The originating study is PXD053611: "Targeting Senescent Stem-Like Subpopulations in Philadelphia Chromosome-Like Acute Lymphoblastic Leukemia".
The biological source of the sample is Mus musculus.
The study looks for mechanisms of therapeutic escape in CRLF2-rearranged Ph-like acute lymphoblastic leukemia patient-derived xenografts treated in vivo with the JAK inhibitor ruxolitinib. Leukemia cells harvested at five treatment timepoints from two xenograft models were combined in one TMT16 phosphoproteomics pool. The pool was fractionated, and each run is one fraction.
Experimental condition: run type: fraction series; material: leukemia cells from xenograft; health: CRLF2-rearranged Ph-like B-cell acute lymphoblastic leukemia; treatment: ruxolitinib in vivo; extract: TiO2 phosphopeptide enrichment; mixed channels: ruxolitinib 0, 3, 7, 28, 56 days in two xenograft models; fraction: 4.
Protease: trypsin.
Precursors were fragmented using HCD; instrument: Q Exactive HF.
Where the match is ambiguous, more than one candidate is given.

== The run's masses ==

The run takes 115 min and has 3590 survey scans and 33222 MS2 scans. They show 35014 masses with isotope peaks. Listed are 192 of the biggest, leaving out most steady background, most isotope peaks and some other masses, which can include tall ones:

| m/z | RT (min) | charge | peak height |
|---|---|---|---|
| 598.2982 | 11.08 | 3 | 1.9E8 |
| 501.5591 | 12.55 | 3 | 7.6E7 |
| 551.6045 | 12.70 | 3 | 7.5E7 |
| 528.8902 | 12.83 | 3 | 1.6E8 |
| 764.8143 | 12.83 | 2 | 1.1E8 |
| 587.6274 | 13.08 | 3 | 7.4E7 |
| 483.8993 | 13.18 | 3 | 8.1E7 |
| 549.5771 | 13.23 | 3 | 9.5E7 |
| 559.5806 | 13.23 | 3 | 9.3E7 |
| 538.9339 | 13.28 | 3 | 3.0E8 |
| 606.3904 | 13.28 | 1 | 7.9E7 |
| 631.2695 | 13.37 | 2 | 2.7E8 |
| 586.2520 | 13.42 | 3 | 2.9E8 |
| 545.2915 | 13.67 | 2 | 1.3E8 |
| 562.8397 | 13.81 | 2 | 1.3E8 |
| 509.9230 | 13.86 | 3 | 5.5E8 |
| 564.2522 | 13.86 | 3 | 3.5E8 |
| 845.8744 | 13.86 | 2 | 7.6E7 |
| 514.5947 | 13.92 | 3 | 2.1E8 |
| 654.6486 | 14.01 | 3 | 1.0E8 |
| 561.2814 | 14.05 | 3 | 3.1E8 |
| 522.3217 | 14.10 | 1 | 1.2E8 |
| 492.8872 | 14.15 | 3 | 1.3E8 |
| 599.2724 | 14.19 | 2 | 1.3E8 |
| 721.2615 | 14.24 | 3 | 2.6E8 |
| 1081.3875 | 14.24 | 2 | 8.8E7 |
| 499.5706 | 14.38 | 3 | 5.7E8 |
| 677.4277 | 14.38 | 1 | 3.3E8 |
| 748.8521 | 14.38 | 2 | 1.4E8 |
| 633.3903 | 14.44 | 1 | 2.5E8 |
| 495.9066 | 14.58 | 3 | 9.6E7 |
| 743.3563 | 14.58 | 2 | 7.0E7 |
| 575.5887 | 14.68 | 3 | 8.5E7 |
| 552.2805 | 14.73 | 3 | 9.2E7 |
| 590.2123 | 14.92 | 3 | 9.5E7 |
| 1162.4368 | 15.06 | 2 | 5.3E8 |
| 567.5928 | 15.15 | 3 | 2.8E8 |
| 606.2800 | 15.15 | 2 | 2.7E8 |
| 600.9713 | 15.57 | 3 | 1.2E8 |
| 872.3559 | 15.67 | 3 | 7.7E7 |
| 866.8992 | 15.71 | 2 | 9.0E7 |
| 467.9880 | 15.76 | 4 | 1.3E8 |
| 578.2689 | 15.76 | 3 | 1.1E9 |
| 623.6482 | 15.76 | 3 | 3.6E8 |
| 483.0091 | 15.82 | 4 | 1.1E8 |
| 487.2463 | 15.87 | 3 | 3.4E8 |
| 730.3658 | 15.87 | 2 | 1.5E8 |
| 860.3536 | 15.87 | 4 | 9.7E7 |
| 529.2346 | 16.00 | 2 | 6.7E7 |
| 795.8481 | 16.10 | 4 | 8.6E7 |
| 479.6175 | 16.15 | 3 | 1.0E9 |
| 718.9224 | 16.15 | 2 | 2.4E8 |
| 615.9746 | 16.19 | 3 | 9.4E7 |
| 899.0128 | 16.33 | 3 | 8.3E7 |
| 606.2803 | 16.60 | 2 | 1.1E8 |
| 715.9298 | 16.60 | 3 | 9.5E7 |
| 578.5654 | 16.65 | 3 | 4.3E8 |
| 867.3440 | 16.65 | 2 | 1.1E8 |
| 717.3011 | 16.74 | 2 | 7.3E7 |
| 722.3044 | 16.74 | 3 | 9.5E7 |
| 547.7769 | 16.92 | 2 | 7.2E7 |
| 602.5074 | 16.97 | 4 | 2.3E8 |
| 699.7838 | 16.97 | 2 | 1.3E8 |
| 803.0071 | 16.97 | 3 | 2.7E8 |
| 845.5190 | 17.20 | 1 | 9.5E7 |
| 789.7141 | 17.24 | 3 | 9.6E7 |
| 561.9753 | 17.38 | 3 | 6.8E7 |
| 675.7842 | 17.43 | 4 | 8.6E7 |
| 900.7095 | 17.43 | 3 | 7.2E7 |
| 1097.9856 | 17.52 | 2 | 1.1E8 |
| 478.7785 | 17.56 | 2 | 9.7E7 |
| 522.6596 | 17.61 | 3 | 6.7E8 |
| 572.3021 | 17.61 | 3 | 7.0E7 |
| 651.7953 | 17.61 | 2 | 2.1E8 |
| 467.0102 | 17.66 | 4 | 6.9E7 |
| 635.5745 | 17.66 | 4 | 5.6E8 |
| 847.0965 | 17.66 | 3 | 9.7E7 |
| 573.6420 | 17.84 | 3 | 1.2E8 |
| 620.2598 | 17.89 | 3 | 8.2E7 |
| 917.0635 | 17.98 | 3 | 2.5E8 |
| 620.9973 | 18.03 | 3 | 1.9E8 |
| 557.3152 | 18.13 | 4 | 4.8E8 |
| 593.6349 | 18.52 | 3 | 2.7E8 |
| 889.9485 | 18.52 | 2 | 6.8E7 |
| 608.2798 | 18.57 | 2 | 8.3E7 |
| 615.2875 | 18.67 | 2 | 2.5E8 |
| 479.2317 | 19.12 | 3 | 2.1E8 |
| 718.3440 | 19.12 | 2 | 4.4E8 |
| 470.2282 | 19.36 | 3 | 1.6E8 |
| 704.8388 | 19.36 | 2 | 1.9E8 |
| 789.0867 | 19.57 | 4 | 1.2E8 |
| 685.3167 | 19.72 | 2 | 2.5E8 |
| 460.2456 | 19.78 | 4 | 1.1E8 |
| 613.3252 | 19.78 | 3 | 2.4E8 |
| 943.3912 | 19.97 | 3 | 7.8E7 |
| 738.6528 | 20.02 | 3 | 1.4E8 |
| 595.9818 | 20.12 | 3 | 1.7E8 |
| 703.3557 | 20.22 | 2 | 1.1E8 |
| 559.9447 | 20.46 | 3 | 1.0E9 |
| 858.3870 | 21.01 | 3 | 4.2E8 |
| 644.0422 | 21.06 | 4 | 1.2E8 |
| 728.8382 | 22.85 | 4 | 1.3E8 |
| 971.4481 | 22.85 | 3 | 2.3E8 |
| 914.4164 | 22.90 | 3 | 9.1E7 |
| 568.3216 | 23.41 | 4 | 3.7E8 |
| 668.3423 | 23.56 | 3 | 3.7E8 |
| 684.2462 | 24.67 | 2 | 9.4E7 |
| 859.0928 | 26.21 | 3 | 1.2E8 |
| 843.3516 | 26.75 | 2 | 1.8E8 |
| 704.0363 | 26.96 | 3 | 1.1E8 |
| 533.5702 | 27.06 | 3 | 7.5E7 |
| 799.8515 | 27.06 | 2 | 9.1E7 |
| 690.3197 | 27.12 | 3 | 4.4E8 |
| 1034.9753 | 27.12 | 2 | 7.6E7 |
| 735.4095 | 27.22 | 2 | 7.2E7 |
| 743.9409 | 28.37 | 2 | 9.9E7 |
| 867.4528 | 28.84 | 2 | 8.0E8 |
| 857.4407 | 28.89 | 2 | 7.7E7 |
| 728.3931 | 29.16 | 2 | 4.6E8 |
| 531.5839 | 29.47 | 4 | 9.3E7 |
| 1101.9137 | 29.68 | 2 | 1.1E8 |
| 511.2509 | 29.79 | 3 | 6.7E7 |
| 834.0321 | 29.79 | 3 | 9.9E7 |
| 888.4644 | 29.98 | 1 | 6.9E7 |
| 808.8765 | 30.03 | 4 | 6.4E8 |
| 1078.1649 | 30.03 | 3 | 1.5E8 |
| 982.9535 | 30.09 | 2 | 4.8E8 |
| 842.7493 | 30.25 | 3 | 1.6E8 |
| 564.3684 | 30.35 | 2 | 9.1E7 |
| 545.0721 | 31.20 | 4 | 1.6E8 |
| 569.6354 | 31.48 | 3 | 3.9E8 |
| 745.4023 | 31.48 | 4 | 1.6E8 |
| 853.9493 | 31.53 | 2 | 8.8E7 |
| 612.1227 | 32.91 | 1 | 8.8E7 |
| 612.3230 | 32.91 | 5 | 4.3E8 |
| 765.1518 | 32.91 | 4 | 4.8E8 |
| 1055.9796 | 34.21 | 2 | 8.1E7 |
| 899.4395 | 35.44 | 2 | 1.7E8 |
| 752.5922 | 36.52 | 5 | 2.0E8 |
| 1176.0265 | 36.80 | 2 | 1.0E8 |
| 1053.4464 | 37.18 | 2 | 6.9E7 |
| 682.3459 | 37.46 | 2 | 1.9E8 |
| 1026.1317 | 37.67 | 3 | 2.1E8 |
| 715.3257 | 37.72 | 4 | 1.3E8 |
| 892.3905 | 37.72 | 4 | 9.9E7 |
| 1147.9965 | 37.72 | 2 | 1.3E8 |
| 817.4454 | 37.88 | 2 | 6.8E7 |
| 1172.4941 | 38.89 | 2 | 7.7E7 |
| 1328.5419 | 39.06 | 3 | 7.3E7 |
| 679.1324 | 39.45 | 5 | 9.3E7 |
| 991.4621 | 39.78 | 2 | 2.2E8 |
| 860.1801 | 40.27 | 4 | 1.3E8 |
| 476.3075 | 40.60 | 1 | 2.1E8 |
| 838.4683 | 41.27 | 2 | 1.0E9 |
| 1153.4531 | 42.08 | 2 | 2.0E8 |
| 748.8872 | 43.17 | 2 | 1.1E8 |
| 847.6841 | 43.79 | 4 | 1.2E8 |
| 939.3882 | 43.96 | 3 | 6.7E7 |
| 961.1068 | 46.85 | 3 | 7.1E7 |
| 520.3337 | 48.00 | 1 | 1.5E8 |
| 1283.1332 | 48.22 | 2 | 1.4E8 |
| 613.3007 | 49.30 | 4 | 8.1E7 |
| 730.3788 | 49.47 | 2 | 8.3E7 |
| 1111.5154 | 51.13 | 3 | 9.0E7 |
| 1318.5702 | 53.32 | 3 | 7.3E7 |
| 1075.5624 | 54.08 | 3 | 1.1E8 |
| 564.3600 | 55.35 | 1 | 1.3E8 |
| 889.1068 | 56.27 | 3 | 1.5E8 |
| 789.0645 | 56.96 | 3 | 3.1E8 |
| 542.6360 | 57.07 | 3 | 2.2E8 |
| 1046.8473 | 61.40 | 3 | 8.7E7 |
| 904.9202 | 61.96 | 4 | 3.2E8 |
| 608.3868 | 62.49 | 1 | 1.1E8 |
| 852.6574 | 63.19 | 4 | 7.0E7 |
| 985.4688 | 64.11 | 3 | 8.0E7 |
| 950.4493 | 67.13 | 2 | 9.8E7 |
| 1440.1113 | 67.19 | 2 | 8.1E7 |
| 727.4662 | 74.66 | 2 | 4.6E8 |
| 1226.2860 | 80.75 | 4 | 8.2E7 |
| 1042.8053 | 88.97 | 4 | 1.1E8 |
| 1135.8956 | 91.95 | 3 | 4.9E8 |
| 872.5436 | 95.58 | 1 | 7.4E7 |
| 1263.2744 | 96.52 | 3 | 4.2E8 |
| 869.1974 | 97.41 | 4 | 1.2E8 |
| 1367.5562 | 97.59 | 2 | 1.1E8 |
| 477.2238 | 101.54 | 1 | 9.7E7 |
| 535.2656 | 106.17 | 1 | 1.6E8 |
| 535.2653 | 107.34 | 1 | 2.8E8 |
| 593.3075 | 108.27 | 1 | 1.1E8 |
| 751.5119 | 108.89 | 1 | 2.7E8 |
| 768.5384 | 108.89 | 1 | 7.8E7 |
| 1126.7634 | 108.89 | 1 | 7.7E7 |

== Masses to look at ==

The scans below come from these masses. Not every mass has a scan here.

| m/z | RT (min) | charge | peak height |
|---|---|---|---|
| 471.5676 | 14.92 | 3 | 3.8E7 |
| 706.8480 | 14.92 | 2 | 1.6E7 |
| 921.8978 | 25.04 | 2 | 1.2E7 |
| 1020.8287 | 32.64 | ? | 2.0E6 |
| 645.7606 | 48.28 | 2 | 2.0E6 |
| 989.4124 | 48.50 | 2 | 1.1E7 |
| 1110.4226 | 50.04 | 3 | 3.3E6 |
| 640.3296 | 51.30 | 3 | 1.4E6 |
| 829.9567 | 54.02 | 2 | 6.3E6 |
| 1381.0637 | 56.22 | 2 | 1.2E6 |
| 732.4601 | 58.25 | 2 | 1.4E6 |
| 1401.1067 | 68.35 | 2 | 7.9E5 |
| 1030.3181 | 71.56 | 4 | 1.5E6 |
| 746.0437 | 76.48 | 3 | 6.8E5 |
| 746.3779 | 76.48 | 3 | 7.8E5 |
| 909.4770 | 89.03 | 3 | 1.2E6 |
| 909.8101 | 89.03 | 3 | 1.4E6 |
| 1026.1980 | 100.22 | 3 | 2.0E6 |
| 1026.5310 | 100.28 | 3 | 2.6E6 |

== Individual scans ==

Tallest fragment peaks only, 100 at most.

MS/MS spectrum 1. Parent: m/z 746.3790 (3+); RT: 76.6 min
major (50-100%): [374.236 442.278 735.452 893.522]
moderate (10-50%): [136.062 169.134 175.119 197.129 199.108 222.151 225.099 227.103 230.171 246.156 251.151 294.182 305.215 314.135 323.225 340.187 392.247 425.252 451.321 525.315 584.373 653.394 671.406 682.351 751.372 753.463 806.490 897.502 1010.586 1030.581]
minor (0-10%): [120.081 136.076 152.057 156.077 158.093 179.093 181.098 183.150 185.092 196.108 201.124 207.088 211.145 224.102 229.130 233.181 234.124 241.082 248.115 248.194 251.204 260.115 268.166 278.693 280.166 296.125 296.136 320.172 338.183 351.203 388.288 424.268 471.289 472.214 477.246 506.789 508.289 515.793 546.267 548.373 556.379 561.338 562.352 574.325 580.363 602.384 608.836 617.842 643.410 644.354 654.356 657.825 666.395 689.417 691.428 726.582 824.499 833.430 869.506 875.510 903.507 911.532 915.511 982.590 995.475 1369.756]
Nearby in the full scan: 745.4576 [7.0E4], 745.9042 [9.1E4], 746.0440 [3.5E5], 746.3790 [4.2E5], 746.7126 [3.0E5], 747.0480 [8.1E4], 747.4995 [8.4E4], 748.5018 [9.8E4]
Ranking:
  [TMTpro]-S[Phospho]PISPELHSAPLT[Phospho]PVAR as its M+1 isotope	probable
Identified fragments:
| m/z | ion |
|---|---|
| 442.28 | y4 |
| 735.45 | y7-H3PO4 |
| 893.52 | y9-H3PO4 |
| 175.12 | y1 |
| 806.49 | y8-H3PO4 |
| 897.50 | b6-H3PO4 |
| 671.41 | b4-H3PO4 |
| 584.37 | b3-H3PO4 |
| 227.10 | internal PE |
| 751.37 | b4-H2O |
| 305.22 | tag ion |
| 225.10 | internal HS |
| 1010.59 | b7-H3PO4 |
| 1030.58 | y10-H3PO4 |
| 251.15 | internal LH |
| 425.25 | y4-NH3 |
| 169.13 | internal PV-CO |
| 246.16 | y2 |
| 199.11 | internal PE-CO |
| 340.19 | internal PEL |
| 525.32 | y5-H3PO4 |
| 314.14 | internal SPE |
| 682.35 | b3 |
| 197.13 | internal PV |
| 207.09 | internal HS-H2O |
| 229.13 | y2-NH3 |
| 183.15 | internal PI-CO |
| 574.33 | b8-H3PO4^2 |
| 617.84 | b9-H3PO4^2 |
| 185.09 | internal SP |
| 158.09 | y1-NH3 |
| 296.13 | internal SPE-H2O |
| 833.43 | y7 |
| 995.48 | b6 |
| 296.14 | internal HSA |
| 654.36 | a3 |
| 472.21 | b1 |
| 211.15 | internal PI |
| 515.79 | y10-H3PO4^2 |
| 1369.76 | y13-H3PO4 |
| 424.27 | y4-H2O |
| 338.18 | internal LHS |
| 320.17 | internal LHS-H2O |
| 268.17 | internal PVA |
| 657.83 | b9-H2O^2 |
| 201.12 | internal IS |
| 477.25 | internal PELH |
| 471.29 | b2-H3PO4 |

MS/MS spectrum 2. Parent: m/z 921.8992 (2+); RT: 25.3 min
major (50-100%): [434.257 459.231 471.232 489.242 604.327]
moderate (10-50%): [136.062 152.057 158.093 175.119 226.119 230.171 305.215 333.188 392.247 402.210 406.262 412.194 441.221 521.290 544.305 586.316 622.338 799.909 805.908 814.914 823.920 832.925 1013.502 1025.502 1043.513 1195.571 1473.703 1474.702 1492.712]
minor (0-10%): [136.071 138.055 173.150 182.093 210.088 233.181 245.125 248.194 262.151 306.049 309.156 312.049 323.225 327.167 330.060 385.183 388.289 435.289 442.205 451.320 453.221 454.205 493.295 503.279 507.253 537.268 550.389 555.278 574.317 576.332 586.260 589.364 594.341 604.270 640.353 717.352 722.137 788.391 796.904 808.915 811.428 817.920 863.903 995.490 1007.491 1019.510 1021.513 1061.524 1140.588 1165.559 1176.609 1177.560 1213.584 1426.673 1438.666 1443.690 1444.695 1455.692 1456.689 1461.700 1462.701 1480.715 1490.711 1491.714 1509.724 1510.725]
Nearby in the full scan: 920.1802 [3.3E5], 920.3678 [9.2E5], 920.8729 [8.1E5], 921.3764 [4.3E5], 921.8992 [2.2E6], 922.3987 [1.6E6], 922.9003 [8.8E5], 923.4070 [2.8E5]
Ranking:
  [TMTpro]-EST[Phospho]PQTLDSS[Phospho]ASR	likely
  [TMTpro]-ESTPQT[Phospho]LDSS[Phospho]ASR	unlikely
Localization is not certain.
Identified fragments (first sequence):
| m/z | ion |
|---|---|
| 604.33 | b3-H3PO4 |
| 434.26 | b1 |
| 489.24 | y5-H3PO4 |
| 1043.51 | y10-H3PO4 |
| 175.12 | y1 |
| 406.26 | a1 |
| 333.19 | y3 |
| 305.22 | tag ion |
| 521.29 | b2 |
| 158.09 | y1-NH3 |
| 402.21 | y4-H3PO4 |
| 262.15 | y2 |
| 604.27 | y6-H3PO4 |
| 555.28 | internal PQTLD |
| 245.13 | y2-NH3 |
| 327.17 | internal PQT |
| 503.28 | b2-H2O |
| 309.16 | internal PQT-H2O |
| 717.35 | y7-H3PO4 |
| 493.30 | a2 |

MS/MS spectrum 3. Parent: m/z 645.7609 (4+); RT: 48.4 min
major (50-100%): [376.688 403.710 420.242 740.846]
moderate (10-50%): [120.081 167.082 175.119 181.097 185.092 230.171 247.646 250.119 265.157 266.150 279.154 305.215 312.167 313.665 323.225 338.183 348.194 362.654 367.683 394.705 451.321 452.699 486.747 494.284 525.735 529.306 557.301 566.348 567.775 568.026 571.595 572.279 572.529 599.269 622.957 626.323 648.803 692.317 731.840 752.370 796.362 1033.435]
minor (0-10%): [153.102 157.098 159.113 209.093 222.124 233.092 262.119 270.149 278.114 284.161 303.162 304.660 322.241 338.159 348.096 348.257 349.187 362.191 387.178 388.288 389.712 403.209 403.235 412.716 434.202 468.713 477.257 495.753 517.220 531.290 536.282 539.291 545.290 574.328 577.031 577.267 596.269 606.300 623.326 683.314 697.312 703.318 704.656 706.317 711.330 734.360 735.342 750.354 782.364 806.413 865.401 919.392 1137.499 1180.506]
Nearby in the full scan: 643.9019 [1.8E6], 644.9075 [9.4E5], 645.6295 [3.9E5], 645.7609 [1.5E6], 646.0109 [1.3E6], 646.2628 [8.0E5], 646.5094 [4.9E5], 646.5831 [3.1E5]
Ranking:
  [TMTpro]-DHS[Phospho]PT[Phospho]PSVFNS[Phospho]DEERYR	confident
Identified fragments:
| m/z | ion |
|---|---|
| 740.85 | y12-H3PO4^2 |
| 420.24 | b1 |
| 376.69 | y5^2 |
| 313.67 | b3-H3PO4^2 |
| 626.32 | b3-H3PO4 |
| 312.17 | y4^2 |
| 175.12 | y1 |
| 120.08 | Imm-F |
| 452.70 | b5-H3PO4^2 |
| 599.27 | y9-H3PO4^2 |
| 557.30 | b2 |
| 692.32 | y11-H3PO4^2 |
| 338.18 | y2 |
| 247.65 | y3^2 |
| 279.15 | b2^2 |
| 167.08 | internal PS-H2O |
| 529.31 | a2 |
| 367.68 | y5-H2O^2 |
| 752.37 | y5 |
| 525.74 | y8-H3PO4^2 |
| 648.80 | y10-H3PO4^2 |
| 266.15 | internal PSV-H2O |
| 185.09 | internal PS |
| 362.65 | b3^2 |
| 305.22 | tag ion |
| 494.28 | y3 |
| 735.34 | y5-NH3 |
| 434.20 | y6^2 |
| 284.16 | internal PSV |
| 270.15 | b2-H2O^2 |
| 606.30 | y4-NH3 |
| 468.71 | y7-H3PO4^2 |
| 362.19 | b4-H3PO4^2 |
| 157.10 | internal PS-CO |
| 303.16 | y4-H2O^2 |
| 477.26 | y3-NH3 |
| 623.33 | y4 |
| 734.36 | y5-H2O |
| 262.12 | internal FN |
| 539.29 | b2-H2O |

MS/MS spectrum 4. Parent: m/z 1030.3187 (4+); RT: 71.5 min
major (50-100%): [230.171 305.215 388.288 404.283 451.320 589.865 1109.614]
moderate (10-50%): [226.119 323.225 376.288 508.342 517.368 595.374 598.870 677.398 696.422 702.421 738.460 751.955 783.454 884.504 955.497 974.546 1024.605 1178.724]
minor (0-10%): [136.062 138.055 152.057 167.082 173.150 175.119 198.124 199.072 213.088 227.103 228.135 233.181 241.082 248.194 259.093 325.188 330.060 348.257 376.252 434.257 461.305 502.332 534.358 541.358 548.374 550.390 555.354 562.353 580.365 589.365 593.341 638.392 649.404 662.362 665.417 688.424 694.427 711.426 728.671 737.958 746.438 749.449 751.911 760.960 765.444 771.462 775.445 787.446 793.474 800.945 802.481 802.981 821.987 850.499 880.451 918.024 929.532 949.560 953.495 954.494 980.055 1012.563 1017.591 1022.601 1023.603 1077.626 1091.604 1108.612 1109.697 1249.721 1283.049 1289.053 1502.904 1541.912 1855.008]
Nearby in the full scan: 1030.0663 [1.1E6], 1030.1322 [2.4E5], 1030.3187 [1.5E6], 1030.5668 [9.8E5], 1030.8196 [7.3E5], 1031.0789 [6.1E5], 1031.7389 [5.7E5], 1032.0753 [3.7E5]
Ranking:
  [TMTpro]-VLC[Carbamidomethyl]K[TMTpro]S[Phospho]PQVTTENITTNTK[TMTpro]PQTSTSGK[TMTpro] as its M+1 isotope	confident
Identified fragments:
| m/z | ion |
|---|---|
| 1109.61 | y8 |
| 305.22 | tag ion |
| 589.87 | b5-H3PO4^2 |
| 451.32 | y1 |
| 404.28 | b1 |
| 702.42 | b7-H3PO4^2 |
| 595.37 | y3 |
| 508.34 | y2 |
| 376.29 | a1 |
| 517.37 | b2 |
| 783.45 | y5 |
| 884.50 | y6 |
| 751.96 | b8-H3PO4^2 |
| 1178.72 | b5-H3PO4 |
| 696.42 | y4 |
| 226.12 | internal PQ |
| 677.40 | b3 |
| 974.55 | b12-H3PO4^2 |
| 555.35 | b4^2 |
| 1091.60 | y8-H2O |
| 802.98 | b9-H3PO4^2 isotope |
| 593.34 | internal C[Carbamidomethyl]K[TMTpro] |
| 771.46 | y9^2 |
| 821.99 | y10^2 |
| 802.48 | b9-H3PO4^2 |
| 534.36 | internal TK[TMTpro] |
| 980.06 | y13^2 |
| 749.45 | internal TNTK[TMTpro] |
| 638.39 | b6-H3PO4^2 |
| 649.40 | a3 |
| 1541.91 | y9 |
| 765.44 | y5-H2O |
| 1109.70 | b4 |
| 1012.56 | y7 |
| 228.14 | internal QV |
| 929.53 | y12^2 |
| 800.95 | b8^2 |
| 198.12 | internal PQ-CO |
| 325.19 | internal PQV |
| 1502.90 | b8-H3PO4 |

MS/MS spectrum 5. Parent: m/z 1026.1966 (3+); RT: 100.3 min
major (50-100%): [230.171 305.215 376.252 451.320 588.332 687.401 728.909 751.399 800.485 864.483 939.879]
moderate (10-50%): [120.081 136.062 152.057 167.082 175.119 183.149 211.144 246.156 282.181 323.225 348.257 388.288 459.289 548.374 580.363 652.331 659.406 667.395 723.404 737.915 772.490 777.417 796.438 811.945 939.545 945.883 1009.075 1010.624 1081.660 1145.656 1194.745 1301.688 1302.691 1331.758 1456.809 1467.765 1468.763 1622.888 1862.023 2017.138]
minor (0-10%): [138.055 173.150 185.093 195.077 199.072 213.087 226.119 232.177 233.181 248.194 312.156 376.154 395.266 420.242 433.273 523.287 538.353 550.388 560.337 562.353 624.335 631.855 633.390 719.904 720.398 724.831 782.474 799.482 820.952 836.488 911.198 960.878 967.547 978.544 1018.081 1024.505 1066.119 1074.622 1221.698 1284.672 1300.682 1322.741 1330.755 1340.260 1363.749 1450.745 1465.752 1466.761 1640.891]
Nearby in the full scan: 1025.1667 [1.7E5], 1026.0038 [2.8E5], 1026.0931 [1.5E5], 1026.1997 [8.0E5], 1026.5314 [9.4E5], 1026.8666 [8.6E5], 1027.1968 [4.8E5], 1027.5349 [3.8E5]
Ranking:
  [TMTpro]-AM[Oxidation]EVLPLALPS[Phospho]PPRQLS[Phospho]ESEK[TMTpro]	confident
Identified fragments:
| m/z | ion |
|---|---|
| 728.91 | y10-H3PO4^2 |
| 800.49 | b5-CH4SO |
| 451.32 | y1 |
| 687.40 | b4-CH4SO |
| 376.25 | b1 |
| 588.33 | b3-CH4SO |
| 864.48 | b5 |
| 751.40 | b4 |
| 305.22 | tag ion |
| 652.33 | b3 |
| 348.26 | a1 |
| 282.18 | internal PLA |
| 459.29 | b2-CH4SO |
| 580.36 | y2 |
| 1081.66 | b8-CH4SO |
| 667.40 | y3 |
| 723.40 | a4 |
| 1456.81 | y10-H3PO4 |
| 1194.75 | b9-CH4SO |
| 1145.66 | b8 |
| 1010.62 | b7-CH4SO |
| 796.44 | y4 |
| 978.54 | y6-H3PO4 |
| 1074.62 | b7 |
| 523.29 | b2 |
| 395.27 | internal LPLA |
| 836.49 | a5 |
| 376.15 | internal M[Oxidation]EV |
| 631.86 | y8-H3PO4^2 |
| 562.35 | y2-H2O |
| 624.34 | a3 |

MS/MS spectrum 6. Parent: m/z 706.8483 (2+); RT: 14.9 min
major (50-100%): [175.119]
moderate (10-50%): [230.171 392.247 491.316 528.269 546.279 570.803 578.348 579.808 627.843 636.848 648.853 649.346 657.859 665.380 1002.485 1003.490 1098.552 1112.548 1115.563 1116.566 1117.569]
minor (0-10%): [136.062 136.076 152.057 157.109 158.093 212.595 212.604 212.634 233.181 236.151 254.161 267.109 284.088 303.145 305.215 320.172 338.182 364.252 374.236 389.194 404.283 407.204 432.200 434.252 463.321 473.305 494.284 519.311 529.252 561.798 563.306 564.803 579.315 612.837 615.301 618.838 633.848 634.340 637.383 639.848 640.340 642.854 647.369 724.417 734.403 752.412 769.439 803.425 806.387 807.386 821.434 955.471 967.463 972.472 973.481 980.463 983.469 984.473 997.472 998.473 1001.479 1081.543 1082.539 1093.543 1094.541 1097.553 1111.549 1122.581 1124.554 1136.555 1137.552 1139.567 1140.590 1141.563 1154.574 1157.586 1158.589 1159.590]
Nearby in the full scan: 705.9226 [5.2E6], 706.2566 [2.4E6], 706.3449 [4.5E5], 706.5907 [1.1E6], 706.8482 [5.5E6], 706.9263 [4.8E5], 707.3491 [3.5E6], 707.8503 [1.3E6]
Ranking:
  [TMTpro]-SVSSSS[Phospho]YRR	confident
Identified fragments:
| m/z | ion |
|---|---|
| 175.12 | y1 |
| 657.86 | precursor-H3PO4^2 |
| 392.25 | b1 |
| 491.32 | b2 |
| 578.35 | b3 |
| 570.80 | b8-H3PO4^2 |
| 665.38 | b4 |
| 1140.59 | b8-H3PO4 |
| 752.41 | b5 |
| 157.11 | y1-H2O |
| 158.09 | y1-NH3 |
| 821.43 | b6-H3PO4 |
| 305.22 | tag ion |
| 734.40 | b5-H2O |
| 647.37 | b4-H2O |
| 563.31 | y4-H3PO4 |
| 463.32 | a2 |
| 364.25 | a1 |
| 136.08 | Imm-Y |
| 494.28 | y3 |
| 473.31 | b2-H2O |
| 724.42 | a5 |
| 637.38 | a4 |

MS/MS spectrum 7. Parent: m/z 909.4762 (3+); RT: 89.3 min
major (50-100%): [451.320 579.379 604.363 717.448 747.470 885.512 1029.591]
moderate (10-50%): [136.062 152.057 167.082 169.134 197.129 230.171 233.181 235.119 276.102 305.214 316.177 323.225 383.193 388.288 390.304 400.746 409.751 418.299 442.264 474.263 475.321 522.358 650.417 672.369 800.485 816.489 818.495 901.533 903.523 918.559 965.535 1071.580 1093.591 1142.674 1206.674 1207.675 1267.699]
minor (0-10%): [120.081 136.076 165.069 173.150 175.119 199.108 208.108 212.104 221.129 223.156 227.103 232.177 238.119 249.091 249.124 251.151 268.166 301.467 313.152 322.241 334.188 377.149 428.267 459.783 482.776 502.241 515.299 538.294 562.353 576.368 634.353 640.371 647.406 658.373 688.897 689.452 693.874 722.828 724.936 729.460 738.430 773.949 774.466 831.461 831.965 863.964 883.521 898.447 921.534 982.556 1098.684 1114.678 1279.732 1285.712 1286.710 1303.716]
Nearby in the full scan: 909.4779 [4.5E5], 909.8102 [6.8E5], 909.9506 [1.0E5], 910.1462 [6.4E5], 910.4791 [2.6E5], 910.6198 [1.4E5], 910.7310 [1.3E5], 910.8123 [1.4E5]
Ranking:
  [TMTpro]-LGELTMQLHPVSDSS[Phospho]PAGAK[TMTpro]	likely
  [TMTpro]-LGELTMQLHPVS[Phospho]DSSPAGAK[TMTpro]	unlikely
  [TMTpro]-LGELTMQLHPVSDS[Phospho]SPAGAK[TMTpro]	unlikely
Localization is not certain.
Identified fragments (first sequence):
| m/z | ion |
|---|---|
| 451.32 | y1 |
| 747.47 | y5 |
| 604.36 | b3 |
| 579.38 | y3 |
| 717.45 | b4 |
| 305.21 | tag ion |
| 418.30 | b1 |
| 818.50 | b5 |
| 522.36 | y2 |
| 390.30 | a1 |
| 800.49 | b5-H2O |
| 650.42 | y4 |
| 475.32 | b2 |
| 903.52 | y7-H3PO4 |
| 816.49 | y6-H3PO4 |
| 576.37 | a3 |
| 334.19 | internal HPV |
| 562.35 | y3-NH3 |
| 689.45 | a4 |

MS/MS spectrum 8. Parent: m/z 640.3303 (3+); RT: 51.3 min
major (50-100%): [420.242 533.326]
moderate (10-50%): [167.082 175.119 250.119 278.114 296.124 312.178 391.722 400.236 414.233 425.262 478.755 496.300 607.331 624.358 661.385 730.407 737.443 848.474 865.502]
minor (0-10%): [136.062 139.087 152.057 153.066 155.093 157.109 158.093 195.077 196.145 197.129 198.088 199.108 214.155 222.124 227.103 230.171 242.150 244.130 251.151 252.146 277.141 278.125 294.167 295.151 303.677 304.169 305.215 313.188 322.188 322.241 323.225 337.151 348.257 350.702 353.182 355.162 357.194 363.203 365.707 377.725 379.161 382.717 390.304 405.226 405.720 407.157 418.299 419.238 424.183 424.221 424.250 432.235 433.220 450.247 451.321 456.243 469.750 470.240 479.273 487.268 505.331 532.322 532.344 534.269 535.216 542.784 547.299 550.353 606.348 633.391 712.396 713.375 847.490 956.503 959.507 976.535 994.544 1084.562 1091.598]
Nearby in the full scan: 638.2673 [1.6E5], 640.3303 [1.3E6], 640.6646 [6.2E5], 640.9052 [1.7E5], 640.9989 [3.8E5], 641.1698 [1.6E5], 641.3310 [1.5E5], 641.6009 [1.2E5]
Ranking:
  [TMTpro]-DIQS[Phospho]PEQIQALHR	confident
Identified fragments:
| m/z | ion |
|---|---|
| 420.24 | b1 |
| 533.33 | b2 |
| 624.36 | y5 |
| 175.12 | y1 |
| 737.44 | y6 |
| 496.30 | y4 |
| 661.39 | b3 |
| 730.41 | b4-H3PO4 |
| 865.50 | y7 |
| 312.18 | y2 |
| 425.26 | y3 |
| 848.47 | y7-NH3 |
| 607.33 | y5-NH3 |
| 505.33 | a2 |
| 295.15 | y2-NH3 |
| 227.10 | internal PE |
| 355.16 | internal PEQ |
| 199.11 | internal PE-CO |
| 994.54 | y8 |
| 305.22 | tag ion |
| 976.54 | y8-H2O |
| 1091.60 | y9 |
| 242.15 | internal IQ |
| 158.09 | y1-NH3 |
| 956.50 | b6-H3PO4 |
| 251.15 | internal LH |
| 294.17 | y2-H2O |
| 313.19 | internal IQA |
| 1084.56 | b7-H3PO4 |
| 157.11 | y1-H2O |
| 214.16 | internal IQ-CO |
| 322.19 | internal ALH |
| 304.17 | y5-NH3^2 |
| 633.39 | a3 |
| 479.27 | y4-NH3 |
| 450.25 | internal QALH |
| 337.15 | internal PEQ-H2O |

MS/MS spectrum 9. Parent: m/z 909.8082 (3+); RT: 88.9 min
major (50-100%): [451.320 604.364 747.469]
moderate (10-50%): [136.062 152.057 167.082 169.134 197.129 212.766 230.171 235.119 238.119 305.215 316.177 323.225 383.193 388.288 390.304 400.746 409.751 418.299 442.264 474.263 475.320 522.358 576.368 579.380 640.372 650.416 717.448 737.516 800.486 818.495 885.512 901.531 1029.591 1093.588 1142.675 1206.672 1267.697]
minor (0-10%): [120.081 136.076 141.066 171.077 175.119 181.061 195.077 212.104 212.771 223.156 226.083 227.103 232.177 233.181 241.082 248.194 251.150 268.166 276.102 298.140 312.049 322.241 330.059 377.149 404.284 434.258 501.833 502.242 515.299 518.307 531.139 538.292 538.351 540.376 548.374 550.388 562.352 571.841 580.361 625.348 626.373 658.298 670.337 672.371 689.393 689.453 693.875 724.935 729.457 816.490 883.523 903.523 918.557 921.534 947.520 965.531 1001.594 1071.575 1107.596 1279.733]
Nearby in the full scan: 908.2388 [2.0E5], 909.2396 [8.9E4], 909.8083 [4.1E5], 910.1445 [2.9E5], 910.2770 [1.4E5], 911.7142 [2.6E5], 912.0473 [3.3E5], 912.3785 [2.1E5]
Ranking:
  [TMTpro]-LGELTMQLHPVSDSS[Phospho]PAGAK[TMTpro] as its M+1 isotope	likely
  [TMTpro]-LGELTMQLHPVS[Phospho]DSSPAGAK[TMTpro] as its M+1 isotope	unlikely
  [TMTpro]-LGELTMQLHPVSDS[Phospho]SPAGAK[TMTpro] as its M+1 isotope	unlikely
Localization is not certain.
Identified fragments (first sequence):
| m/z | ion |
|---|---|
| 451.32 | y1 |
| 747.47 | y5 |
| 604.36 | b3 |
| 717.45 | b4 |
| 579.38 | y3 |
| 418.30 | b1 |
| 305.22 | tag ion |
| 818.50 | b5 |
| 522.36 | y2 |
| 390.30 | a1 |
| 800.49 | b5-H2O |
| 475.32 | b2 |
| 576.37 | a3 |
| 650.42 | y4 |
| 903.52 | y7-H3PO4 |
| 562.35 | y3-NH3 |
| 689.45 | a4 |
| 816.49 | y6-H3PO4 |

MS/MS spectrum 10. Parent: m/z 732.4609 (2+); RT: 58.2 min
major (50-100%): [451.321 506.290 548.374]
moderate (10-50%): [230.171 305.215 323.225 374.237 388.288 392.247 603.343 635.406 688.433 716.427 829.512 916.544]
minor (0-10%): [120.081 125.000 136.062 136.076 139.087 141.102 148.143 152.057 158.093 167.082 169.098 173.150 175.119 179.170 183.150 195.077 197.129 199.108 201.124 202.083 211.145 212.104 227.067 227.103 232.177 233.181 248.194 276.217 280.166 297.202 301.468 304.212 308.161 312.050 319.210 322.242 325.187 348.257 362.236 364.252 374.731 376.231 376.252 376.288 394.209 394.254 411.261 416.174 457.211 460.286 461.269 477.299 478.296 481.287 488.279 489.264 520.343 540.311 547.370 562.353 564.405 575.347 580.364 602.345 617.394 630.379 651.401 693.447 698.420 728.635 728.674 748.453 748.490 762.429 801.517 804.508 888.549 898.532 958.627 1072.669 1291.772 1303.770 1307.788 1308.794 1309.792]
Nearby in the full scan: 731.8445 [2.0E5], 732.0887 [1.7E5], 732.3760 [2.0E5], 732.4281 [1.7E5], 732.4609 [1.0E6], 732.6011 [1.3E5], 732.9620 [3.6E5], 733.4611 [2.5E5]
Ranking:
  [TMTpro]-SNPLLSPK[TMTpro]	confident
Identified fragments:
| m/z | ion |
|---|---|
| 548.37 | y2 |
| 506.29 | b2 |
| 451.32 | y1 |
| 716.43 | b4 |
| 635.41 | y3 |
| 305.22 | tag ion |
| 392.25 | b1 |
| 829.51 | b5 |
| 688.43 | a4 |
| 603.34 | b3 |
| 916.54 | b6 |
| 958.63 | y6 |
| 488.28 | b2-H2O |
| 478.30 | a2 |
| 748.49 | y4 |
| 801.52 | a5 |
| 898.53 | b6-H2O |
| 183.15 | internal PL-CO |
| 364.25 | a1 |
| 617.39 | y3-H2O |
| 325.19 | internal NPL |
| 489.26 | b2-NH3 |
| 888.55 | a6 |
| 211.15 | internal PL |
| 212.10 | internal NP |
| 201.12 | internal LS |
| 1072.67 | y7 |
| 411.26 | internal PLLS |
| 575.35 | a3 |
| 698.42 | b4-H2O |

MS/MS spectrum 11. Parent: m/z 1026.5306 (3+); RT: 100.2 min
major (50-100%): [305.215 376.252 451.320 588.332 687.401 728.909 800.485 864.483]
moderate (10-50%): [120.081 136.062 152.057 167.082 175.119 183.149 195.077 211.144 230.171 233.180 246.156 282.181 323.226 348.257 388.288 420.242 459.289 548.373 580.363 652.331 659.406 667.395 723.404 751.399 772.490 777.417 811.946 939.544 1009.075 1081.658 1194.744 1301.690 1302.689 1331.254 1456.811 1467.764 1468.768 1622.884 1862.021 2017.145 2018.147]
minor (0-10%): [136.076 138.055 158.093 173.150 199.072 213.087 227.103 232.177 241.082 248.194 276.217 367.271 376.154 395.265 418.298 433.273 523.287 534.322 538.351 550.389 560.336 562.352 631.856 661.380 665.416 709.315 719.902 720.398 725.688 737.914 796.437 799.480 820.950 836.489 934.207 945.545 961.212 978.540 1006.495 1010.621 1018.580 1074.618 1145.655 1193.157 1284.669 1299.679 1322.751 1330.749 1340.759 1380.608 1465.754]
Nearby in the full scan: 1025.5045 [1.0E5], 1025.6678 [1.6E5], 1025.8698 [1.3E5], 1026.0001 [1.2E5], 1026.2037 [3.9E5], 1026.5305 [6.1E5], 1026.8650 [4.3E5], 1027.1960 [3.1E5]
Ranking:
  [TMTpro]-AM[Oxidation]EVLPLALPS[Phospho]PPRQLS[Phospho]ESEK[TMTpro] as its M+1 isotope	confident
Identified fragments:
| m/z | ion |
|---|---|
| 451.32 | y1 |
| 800.49 | b5-CH4SO |
| 728.91 | y10-H3PO4^2 |
| 687.40 | b4-CH4SO |
| 376.25 | b1 |
| 588.33 | b3-CH4SO |
| 864.48 | b5 |
| 305.22 | tag ion |
| 751.40 | b4 |
| 652.33 | b3 |
| 282.18 | internal PLA |
| 348.26 | a1 |
| 580.36 | y2 |
| 459.29 | b2-CH4SO |
| 1081.66 | b8-CH4SO |
| 1456.81 | y10-H3PO4 |
| 1194.74 | b9-CH4SO |
| 667.40 | y3 |
| 723.40 | a4 |
| 1074.62 | b7 |
| 631.86 | y8-H3PO4^2 |
| 1010.62 | b7-CH4SO |
| 562.35 | y2-H2O |
| 523.29 | b2 |
| 796.44 | y4 |
| 395.27 | internal LPLA |
| 1145.66 | b8 |
| 978.54 | y6-H3PO4 |
| 376.15 | internal M[Oxidation]EV |
| 836.49 | a5 |

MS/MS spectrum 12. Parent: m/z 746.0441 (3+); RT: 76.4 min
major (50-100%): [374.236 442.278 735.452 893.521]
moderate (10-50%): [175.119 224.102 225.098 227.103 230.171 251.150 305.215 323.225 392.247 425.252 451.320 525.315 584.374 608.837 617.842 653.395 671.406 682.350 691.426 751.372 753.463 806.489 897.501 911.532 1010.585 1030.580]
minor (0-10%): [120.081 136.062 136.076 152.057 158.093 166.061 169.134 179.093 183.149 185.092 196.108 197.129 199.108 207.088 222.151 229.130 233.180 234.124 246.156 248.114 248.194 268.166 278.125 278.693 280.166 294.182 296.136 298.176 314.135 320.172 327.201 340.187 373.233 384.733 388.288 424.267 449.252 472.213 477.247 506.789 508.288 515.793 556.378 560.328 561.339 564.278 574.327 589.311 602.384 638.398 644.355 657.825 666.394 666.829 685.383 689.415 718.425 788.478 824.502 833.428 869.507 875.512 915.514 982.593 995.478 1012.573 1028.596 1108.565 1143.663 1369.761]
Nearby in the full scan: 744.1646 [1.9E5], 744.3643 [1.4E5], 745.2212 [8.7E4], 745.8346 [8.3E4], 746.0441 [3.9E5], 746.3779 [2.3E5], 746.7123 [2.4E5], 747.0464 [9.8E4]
Ranking:
  [TMTpro]-S[Phospho]PISPELHSAPLT[Phospho]PVAR	confident
Identified fragments:
| m/z | ion |
|---|---|
| 442.28 | y4 |
| 735.45 | y7-H3PO4 |
| 893.52 | y9-H3PO4 |
| 806.49 | y8-H3PO4 |
| 175.12 | y1 |
| 897.50 | b6-H3PO4 |
| 751.37 | b4-H2O |
| 671.41 | b4-H3PO4 |
| 584.37 | b3-H3PO4 |
| 227.10 | internal PE |
| 1010.59 | b7-H3PO4 |
| 1030.58 | y10-H3PO4 |
| 305.22 | tag ion |
| 251.15 | internal LH |
| 225.10 | internal HS |
| 525.32 | y5-H3PO4 |
| 682.35 | b3 |
| 425.25 | y4-NH3 |
| 617.84 | b9-H3PO4^2 |
| 246.16 | y2 |
| 280.17 | internal PIS-H2O |
| 169.13 | internal PV-CO |
| 207.09 | internal HS-H2O |
| 197.13 | internal PV |
| 995.48 | b6 |
| 314.14 | internal SPE |
| 1369.76 | y13-H3PO4 |
| 574.33 | b8-H3PO4^2 |
| 199.11 | internal PE-CO |
| 340.19 | internal PEL |
| 229.13 | y2-NH3 |
| 185.09 | internal SP |
| 298.18 | internal PIS |
| 515.79 | y10-H3PO4^2 |
| 1108.57 | b7 |
| 638.40 | y6-H3PO4 |
| 296.14 | internal HSA |
| 158.09 | y1-NH3 |
| 833.43 | y7 |
| 278.13 | internal HSA-H2O |
| 268.17 | internal PVA |
| 657.83 | b9-H2O^2 |
| 472.21 | b1 |
| 666.83 | b9^2 |
| 1143.66 | y11-H3PO4 |
| 685.38 | y13-H3PO4^2 |
| 564.28 | internal PELHS |
| 477.25 | internal PELH |
| 424.27 | y4-H2O |

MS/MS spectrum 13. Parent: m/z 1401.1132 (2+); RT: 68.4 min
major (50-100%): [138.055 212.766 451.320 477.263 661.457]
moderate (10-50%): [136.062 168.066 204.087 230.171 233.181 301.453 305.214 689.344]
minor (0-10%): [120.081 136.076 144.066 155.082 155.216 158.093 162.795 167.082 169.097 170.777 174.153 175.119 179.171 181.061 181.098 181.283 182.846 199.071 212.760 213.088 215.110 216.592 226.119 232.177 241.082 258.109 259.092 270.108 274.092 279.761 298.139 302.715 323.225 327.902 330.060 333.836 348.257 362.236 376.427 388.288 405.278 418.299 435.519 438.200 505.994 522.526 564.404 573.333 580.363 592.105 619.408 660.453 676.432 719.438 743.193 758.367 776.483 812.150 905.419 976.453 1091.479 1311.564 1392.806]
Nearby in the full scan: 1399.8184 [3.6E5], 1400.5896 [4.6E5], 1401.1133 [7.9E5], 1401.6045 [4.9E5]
Ranking:
  [TMTpro]-GDPDSEADS[Phospho]IDS[Phospho]DQEDPLK[TMTpro]	probable
Identified fragments:
| m/z | ion |
|---|---|
| 451.32 | y1 |
| 661.46 | y3 |
| 477.26 | b2 |
| 305.21 | tag ion |
| 689.34 | b4 |
| 362.24 | b1 |
| 1091.48 | b8 |
| 776.48 | y4 |
| 564.40 | y2 |
| 905.42 | b6 |
| 976.45 | b7 |
| 758.37 | b5-H2O |

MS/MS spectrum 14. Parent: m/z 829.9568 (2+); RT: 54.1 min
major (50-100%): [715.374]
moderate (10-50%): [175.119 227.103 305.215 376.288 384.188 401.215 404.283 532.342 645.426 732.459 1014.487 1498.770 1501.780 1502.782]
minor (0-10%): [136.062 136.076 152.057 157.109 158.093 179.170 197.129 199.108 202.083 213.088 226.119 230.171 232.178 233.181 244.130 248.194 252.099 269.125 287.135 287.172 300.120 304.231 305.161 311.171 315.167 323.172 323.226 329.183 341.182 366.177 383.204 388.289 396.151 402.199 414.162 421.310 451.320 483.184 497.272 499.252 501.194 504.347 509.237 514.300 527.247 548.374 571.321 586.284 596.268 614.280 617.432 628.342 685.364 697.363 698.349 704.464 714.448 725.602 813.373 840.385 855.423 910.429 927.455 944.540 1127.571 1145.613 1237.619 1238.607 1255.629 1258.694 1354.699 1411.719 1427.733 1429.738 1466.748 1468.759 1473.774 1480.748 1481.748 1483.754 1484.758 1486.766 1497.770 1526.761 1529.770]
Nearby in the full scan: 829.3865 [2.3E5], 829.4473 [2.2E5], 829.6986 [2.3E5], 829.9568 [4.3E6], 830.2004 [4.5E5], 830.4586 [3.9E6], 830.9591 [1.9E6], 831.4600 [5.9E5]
Ranking:
  [TMTpro]-VQISPDSGGLPER	confident
Identified fragments:
| m/z | ion |
|---|---|
| 715.37 | y7 |
| 404.28 | b1 |
| 532.34 | b2 |
| 384.19 | y3-NH3 |
| 376.29 | a1 |
| 175.12 | y1 |
| 305.22 | tag ion |
| 732.46 | b4 |
| 227.10 | internal PE |
| 401.22 | y3 |
| 1014.49 | y10 |
| 645.43 | b3 |
| 927.46 | y9 |
| 1127.57 | y11 |
| 1238.61 | y12-NH3 |
| 628.34 | y6 |
| 1255.63 | y12 |
| 617.43 | a3 |
| 199.11 | internal PE-CO |
| 1145.61 | b9 |
| 514.30 | y4 |
| 944.54 | b6 |
| 1237.62 | y12-H2O |
| 504.35 | a2 |
| 571.32 | y5 |
| 158.09 | y1-NH3 |
| 697.36 | y7-H2O |
| 813.37 | y8-NH3 |
| 213.09 | internal PD |
| 527.25 | internal PDSGGL |
| 414.16 | internal PDSGG |
| 300.12 | internal SPD |
| 287.14 | y2-NH3 |
| 714.45 | b4-H2O |
| 698.35 | y7-NH3 |
| 910.43 | y9-NH3 |
| 704.46 | a4 |
| 315.17 | internal SGGL |
| 1258.69 | b10 |
| 202.08 | internal SGG |
| 311.17 | internal QIS-H2O |
| 497.27 | y4-NH3 |
| 383.20 | y3-H2O |
| 157.11 | y1-H2O |
| 329.18 | internal QIS |

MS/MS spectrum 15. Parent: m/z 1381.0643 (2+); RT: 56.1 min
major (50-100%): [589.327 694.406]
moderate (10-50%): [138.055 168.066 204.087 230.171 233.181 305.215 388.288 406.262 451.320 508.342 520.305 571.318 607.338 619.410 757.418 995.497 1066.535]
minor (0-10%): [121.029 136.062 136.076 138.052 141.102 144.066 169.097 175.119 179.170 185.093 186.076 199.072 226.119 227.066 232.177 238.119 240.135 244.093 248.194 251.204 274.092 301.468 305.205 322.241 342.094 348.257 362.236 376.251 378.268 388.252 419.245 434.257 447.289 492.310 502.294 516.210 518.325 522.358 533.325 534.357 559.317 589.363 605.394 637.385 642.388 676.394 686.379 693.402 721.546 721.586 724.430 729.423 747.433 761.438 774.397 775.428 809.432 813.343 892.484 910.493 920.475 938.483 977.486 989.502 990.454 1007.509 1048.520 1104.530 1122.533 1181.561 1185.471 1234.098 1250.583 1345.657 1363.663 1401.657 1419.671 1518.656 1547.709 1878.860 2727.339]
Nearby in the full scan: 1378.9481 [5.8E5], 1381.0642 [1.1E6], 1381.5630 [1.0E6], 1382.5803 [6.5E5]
Ranking:
  [TMTpro]-TNSPAY[Phospho]S[Phospho]DIS[Phospho]DAGEDGEGK[TMTpro]	possible
  [TMTpro]-TNS[Phospho]PAYS[Phospho]DIS[Phospho]DAGEDGEGK[TMTpro]	unlikely
Localization is not certain.
Identified fragments (first sequence):
| m/z | ion |
|---|---|
| 589.33 | b3-H2O |
| 694.41 | y4 |
| 451.32 | y1 |
| 508.34 | y2 |
| 305.22 | tag ion |
| 520.31 | b2 |
| 406.26 | b1 |
| 1066.54 | y8 |
| 757.42 | b5-H2O |
| 607.34 | b3 |
| 995.50 | y7 |
| 809.43 | y5 |
| 169.10 | internal PA |
| 502.29 | b2-H2O |
| 1048.52 | y8-H2O |
| 1363.66 | y11-H3PO4 |
| 686.38 | b4-H2O |
| 141.10 | internal PA-CO |
| 378.27 | a1 |
| 1250.58 | y10-H3PO4 |
| 676.39 | y4-H2O |
| 637.39 | y3 |
| 492.31 | a2 |
| 938.48 | y6 |
| 1181.56 | y9 |
| 977.49 | y7-H2O |
| 747.43 | a5 |
| 136.08 | Imm-Y |
| 775.43 | b5 |
| 185.09 | internal SP |
| 244.09 | internal DAG |

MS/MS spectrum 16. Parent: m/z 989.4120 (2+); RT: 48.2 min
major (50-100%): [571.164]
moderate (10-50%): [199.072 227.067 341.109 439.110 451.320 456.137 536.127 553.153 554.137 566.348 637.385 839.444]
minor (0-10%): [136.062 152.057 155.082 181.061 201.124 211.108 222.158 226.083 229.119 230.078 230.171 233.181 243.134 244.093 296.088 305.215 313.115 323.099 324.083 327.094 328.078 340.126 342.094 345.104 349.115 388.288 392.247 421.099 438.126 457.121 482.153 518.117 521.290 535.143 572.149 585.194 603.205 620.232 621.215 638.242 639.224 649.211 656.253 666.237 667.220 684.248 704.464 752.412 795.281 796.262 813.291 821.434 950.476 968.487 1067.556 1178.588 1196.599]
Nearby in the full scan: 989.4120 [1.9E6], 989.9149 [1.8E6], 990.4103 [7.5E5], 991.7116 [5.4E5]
Ranking:
  [Acetyl]-S[Phospho]DNDDIEVESDADK[TMTpro]	confident
Identified fragments:
| m/z | ion |
|---|---|
| 571.16 | b5-H3PO4 |
| 456.14 | b4-H3PO4 |
| 451.32 | y1 |
| 341.11 | b3-H3PO4 |
| 227.07 | b2-H3PO4 |
| 637.39 | y3 |
| 839.44 | y5 |
| 566.35 | y2 |
| 968.49 | y6 |
| 684.25 | b6-H3PO4 |
| 305.22 | tag ion |
| 345.10 | internal DND |
| 752.41 | y4 |
| 1067.56 | y7 |
| 950.48 | y6-H2O |
| 230.08 | internal DN |
| 813.29 | b7-H3PO4 |
| 1196.60 | y8 |
| 201.12 | internal DI-CO |
| 229.12 | internal DI |
| 243.13 | internal IE |
| 1178.59 | y8-H2O |
| 821.43 | y5-H2O |

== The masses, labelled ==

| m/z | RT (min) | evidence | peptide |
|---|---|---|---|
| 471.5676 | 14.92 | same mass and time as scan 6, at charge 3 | [TMTpro]-SVSSSS[Phospho]YRR |
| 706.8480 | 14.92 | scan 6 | [TMTpro]-SVSSSS[Phospho]YRR |
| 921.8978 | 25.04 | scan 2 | [TMTpro]-EST[Phospho]PQTLDSS[Phospho]ASR (site uncertain) |
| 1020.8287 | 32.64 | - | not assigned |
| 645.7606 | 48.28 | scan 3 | [TMTpro]-DHS[Phospho]PT[Phospho]PSVFNS[Phospho]DEERYR |
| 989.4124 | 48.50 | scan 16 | [Acetyl]-S[Phospho]DNDDIEVESDADK[TMTpro] |
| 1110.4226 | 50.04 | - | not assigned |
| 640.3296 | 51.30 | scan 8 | [TMTpro]-DIQS[Phospho]PEQIQALHR |
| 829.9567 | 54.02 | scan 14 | [TMTpro]-VQISPDSGGLPER |
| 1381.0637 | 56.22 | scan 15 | [TMTpro]-TNSPAY[Phospho]S[Phospho]DIS[Phospho]DAGEDGEGK[TMTpro] (only a guess) |
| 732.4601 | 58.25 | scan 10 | [TMTpro]-SNPLLSPK[TMTpro] |
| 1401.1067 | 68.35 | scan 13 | [TMTpro]-GDPDSEADS[Phospho]IDS[Phospho]DQEDPLK[TMTpro] |
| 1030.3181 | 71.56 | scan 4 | [TMTpro]-VLC[Carbamidomethyl]K[TMTpro]S[Phospho]PQVTTENITTNTK[TMTpro]PQTSTSGK[TMTpro] as its M+1 isotope |
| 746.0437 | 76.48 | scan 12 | [TMTpro]-S[Phospho]PISPELHSAPLT[Phospho]PVAR |
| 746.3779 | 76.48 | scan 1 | [TMTpro]-S[Phospho]PISPELHSAPLT[Phospho]PVAR as its M+1 isotope |
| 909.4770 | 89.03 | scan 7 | [TMTpro]-LGELTMQLHPVSDSS[Phospho]PAGAK[TMTpro] (site uncertain) |
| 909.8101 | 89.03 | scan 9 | [TMTpro]-LGELTMQLHPVSDSS[Phospho]PAGAK[TMTpro] as its M+1 isotope (site uncertain) |
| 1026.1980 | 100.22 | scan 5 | [TMTpro]-AM[Oxidation]EVLPLALPS[Phospho]PPRQLS[Phospho]ESEK[TMTpro] |
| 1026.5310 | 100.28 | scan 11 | [TMTpro]-AM[Oxidation]EVLPLALPS[Phospho]PPRQLS[Phospho]ESEK[TMTpro] as its M+1 isotope |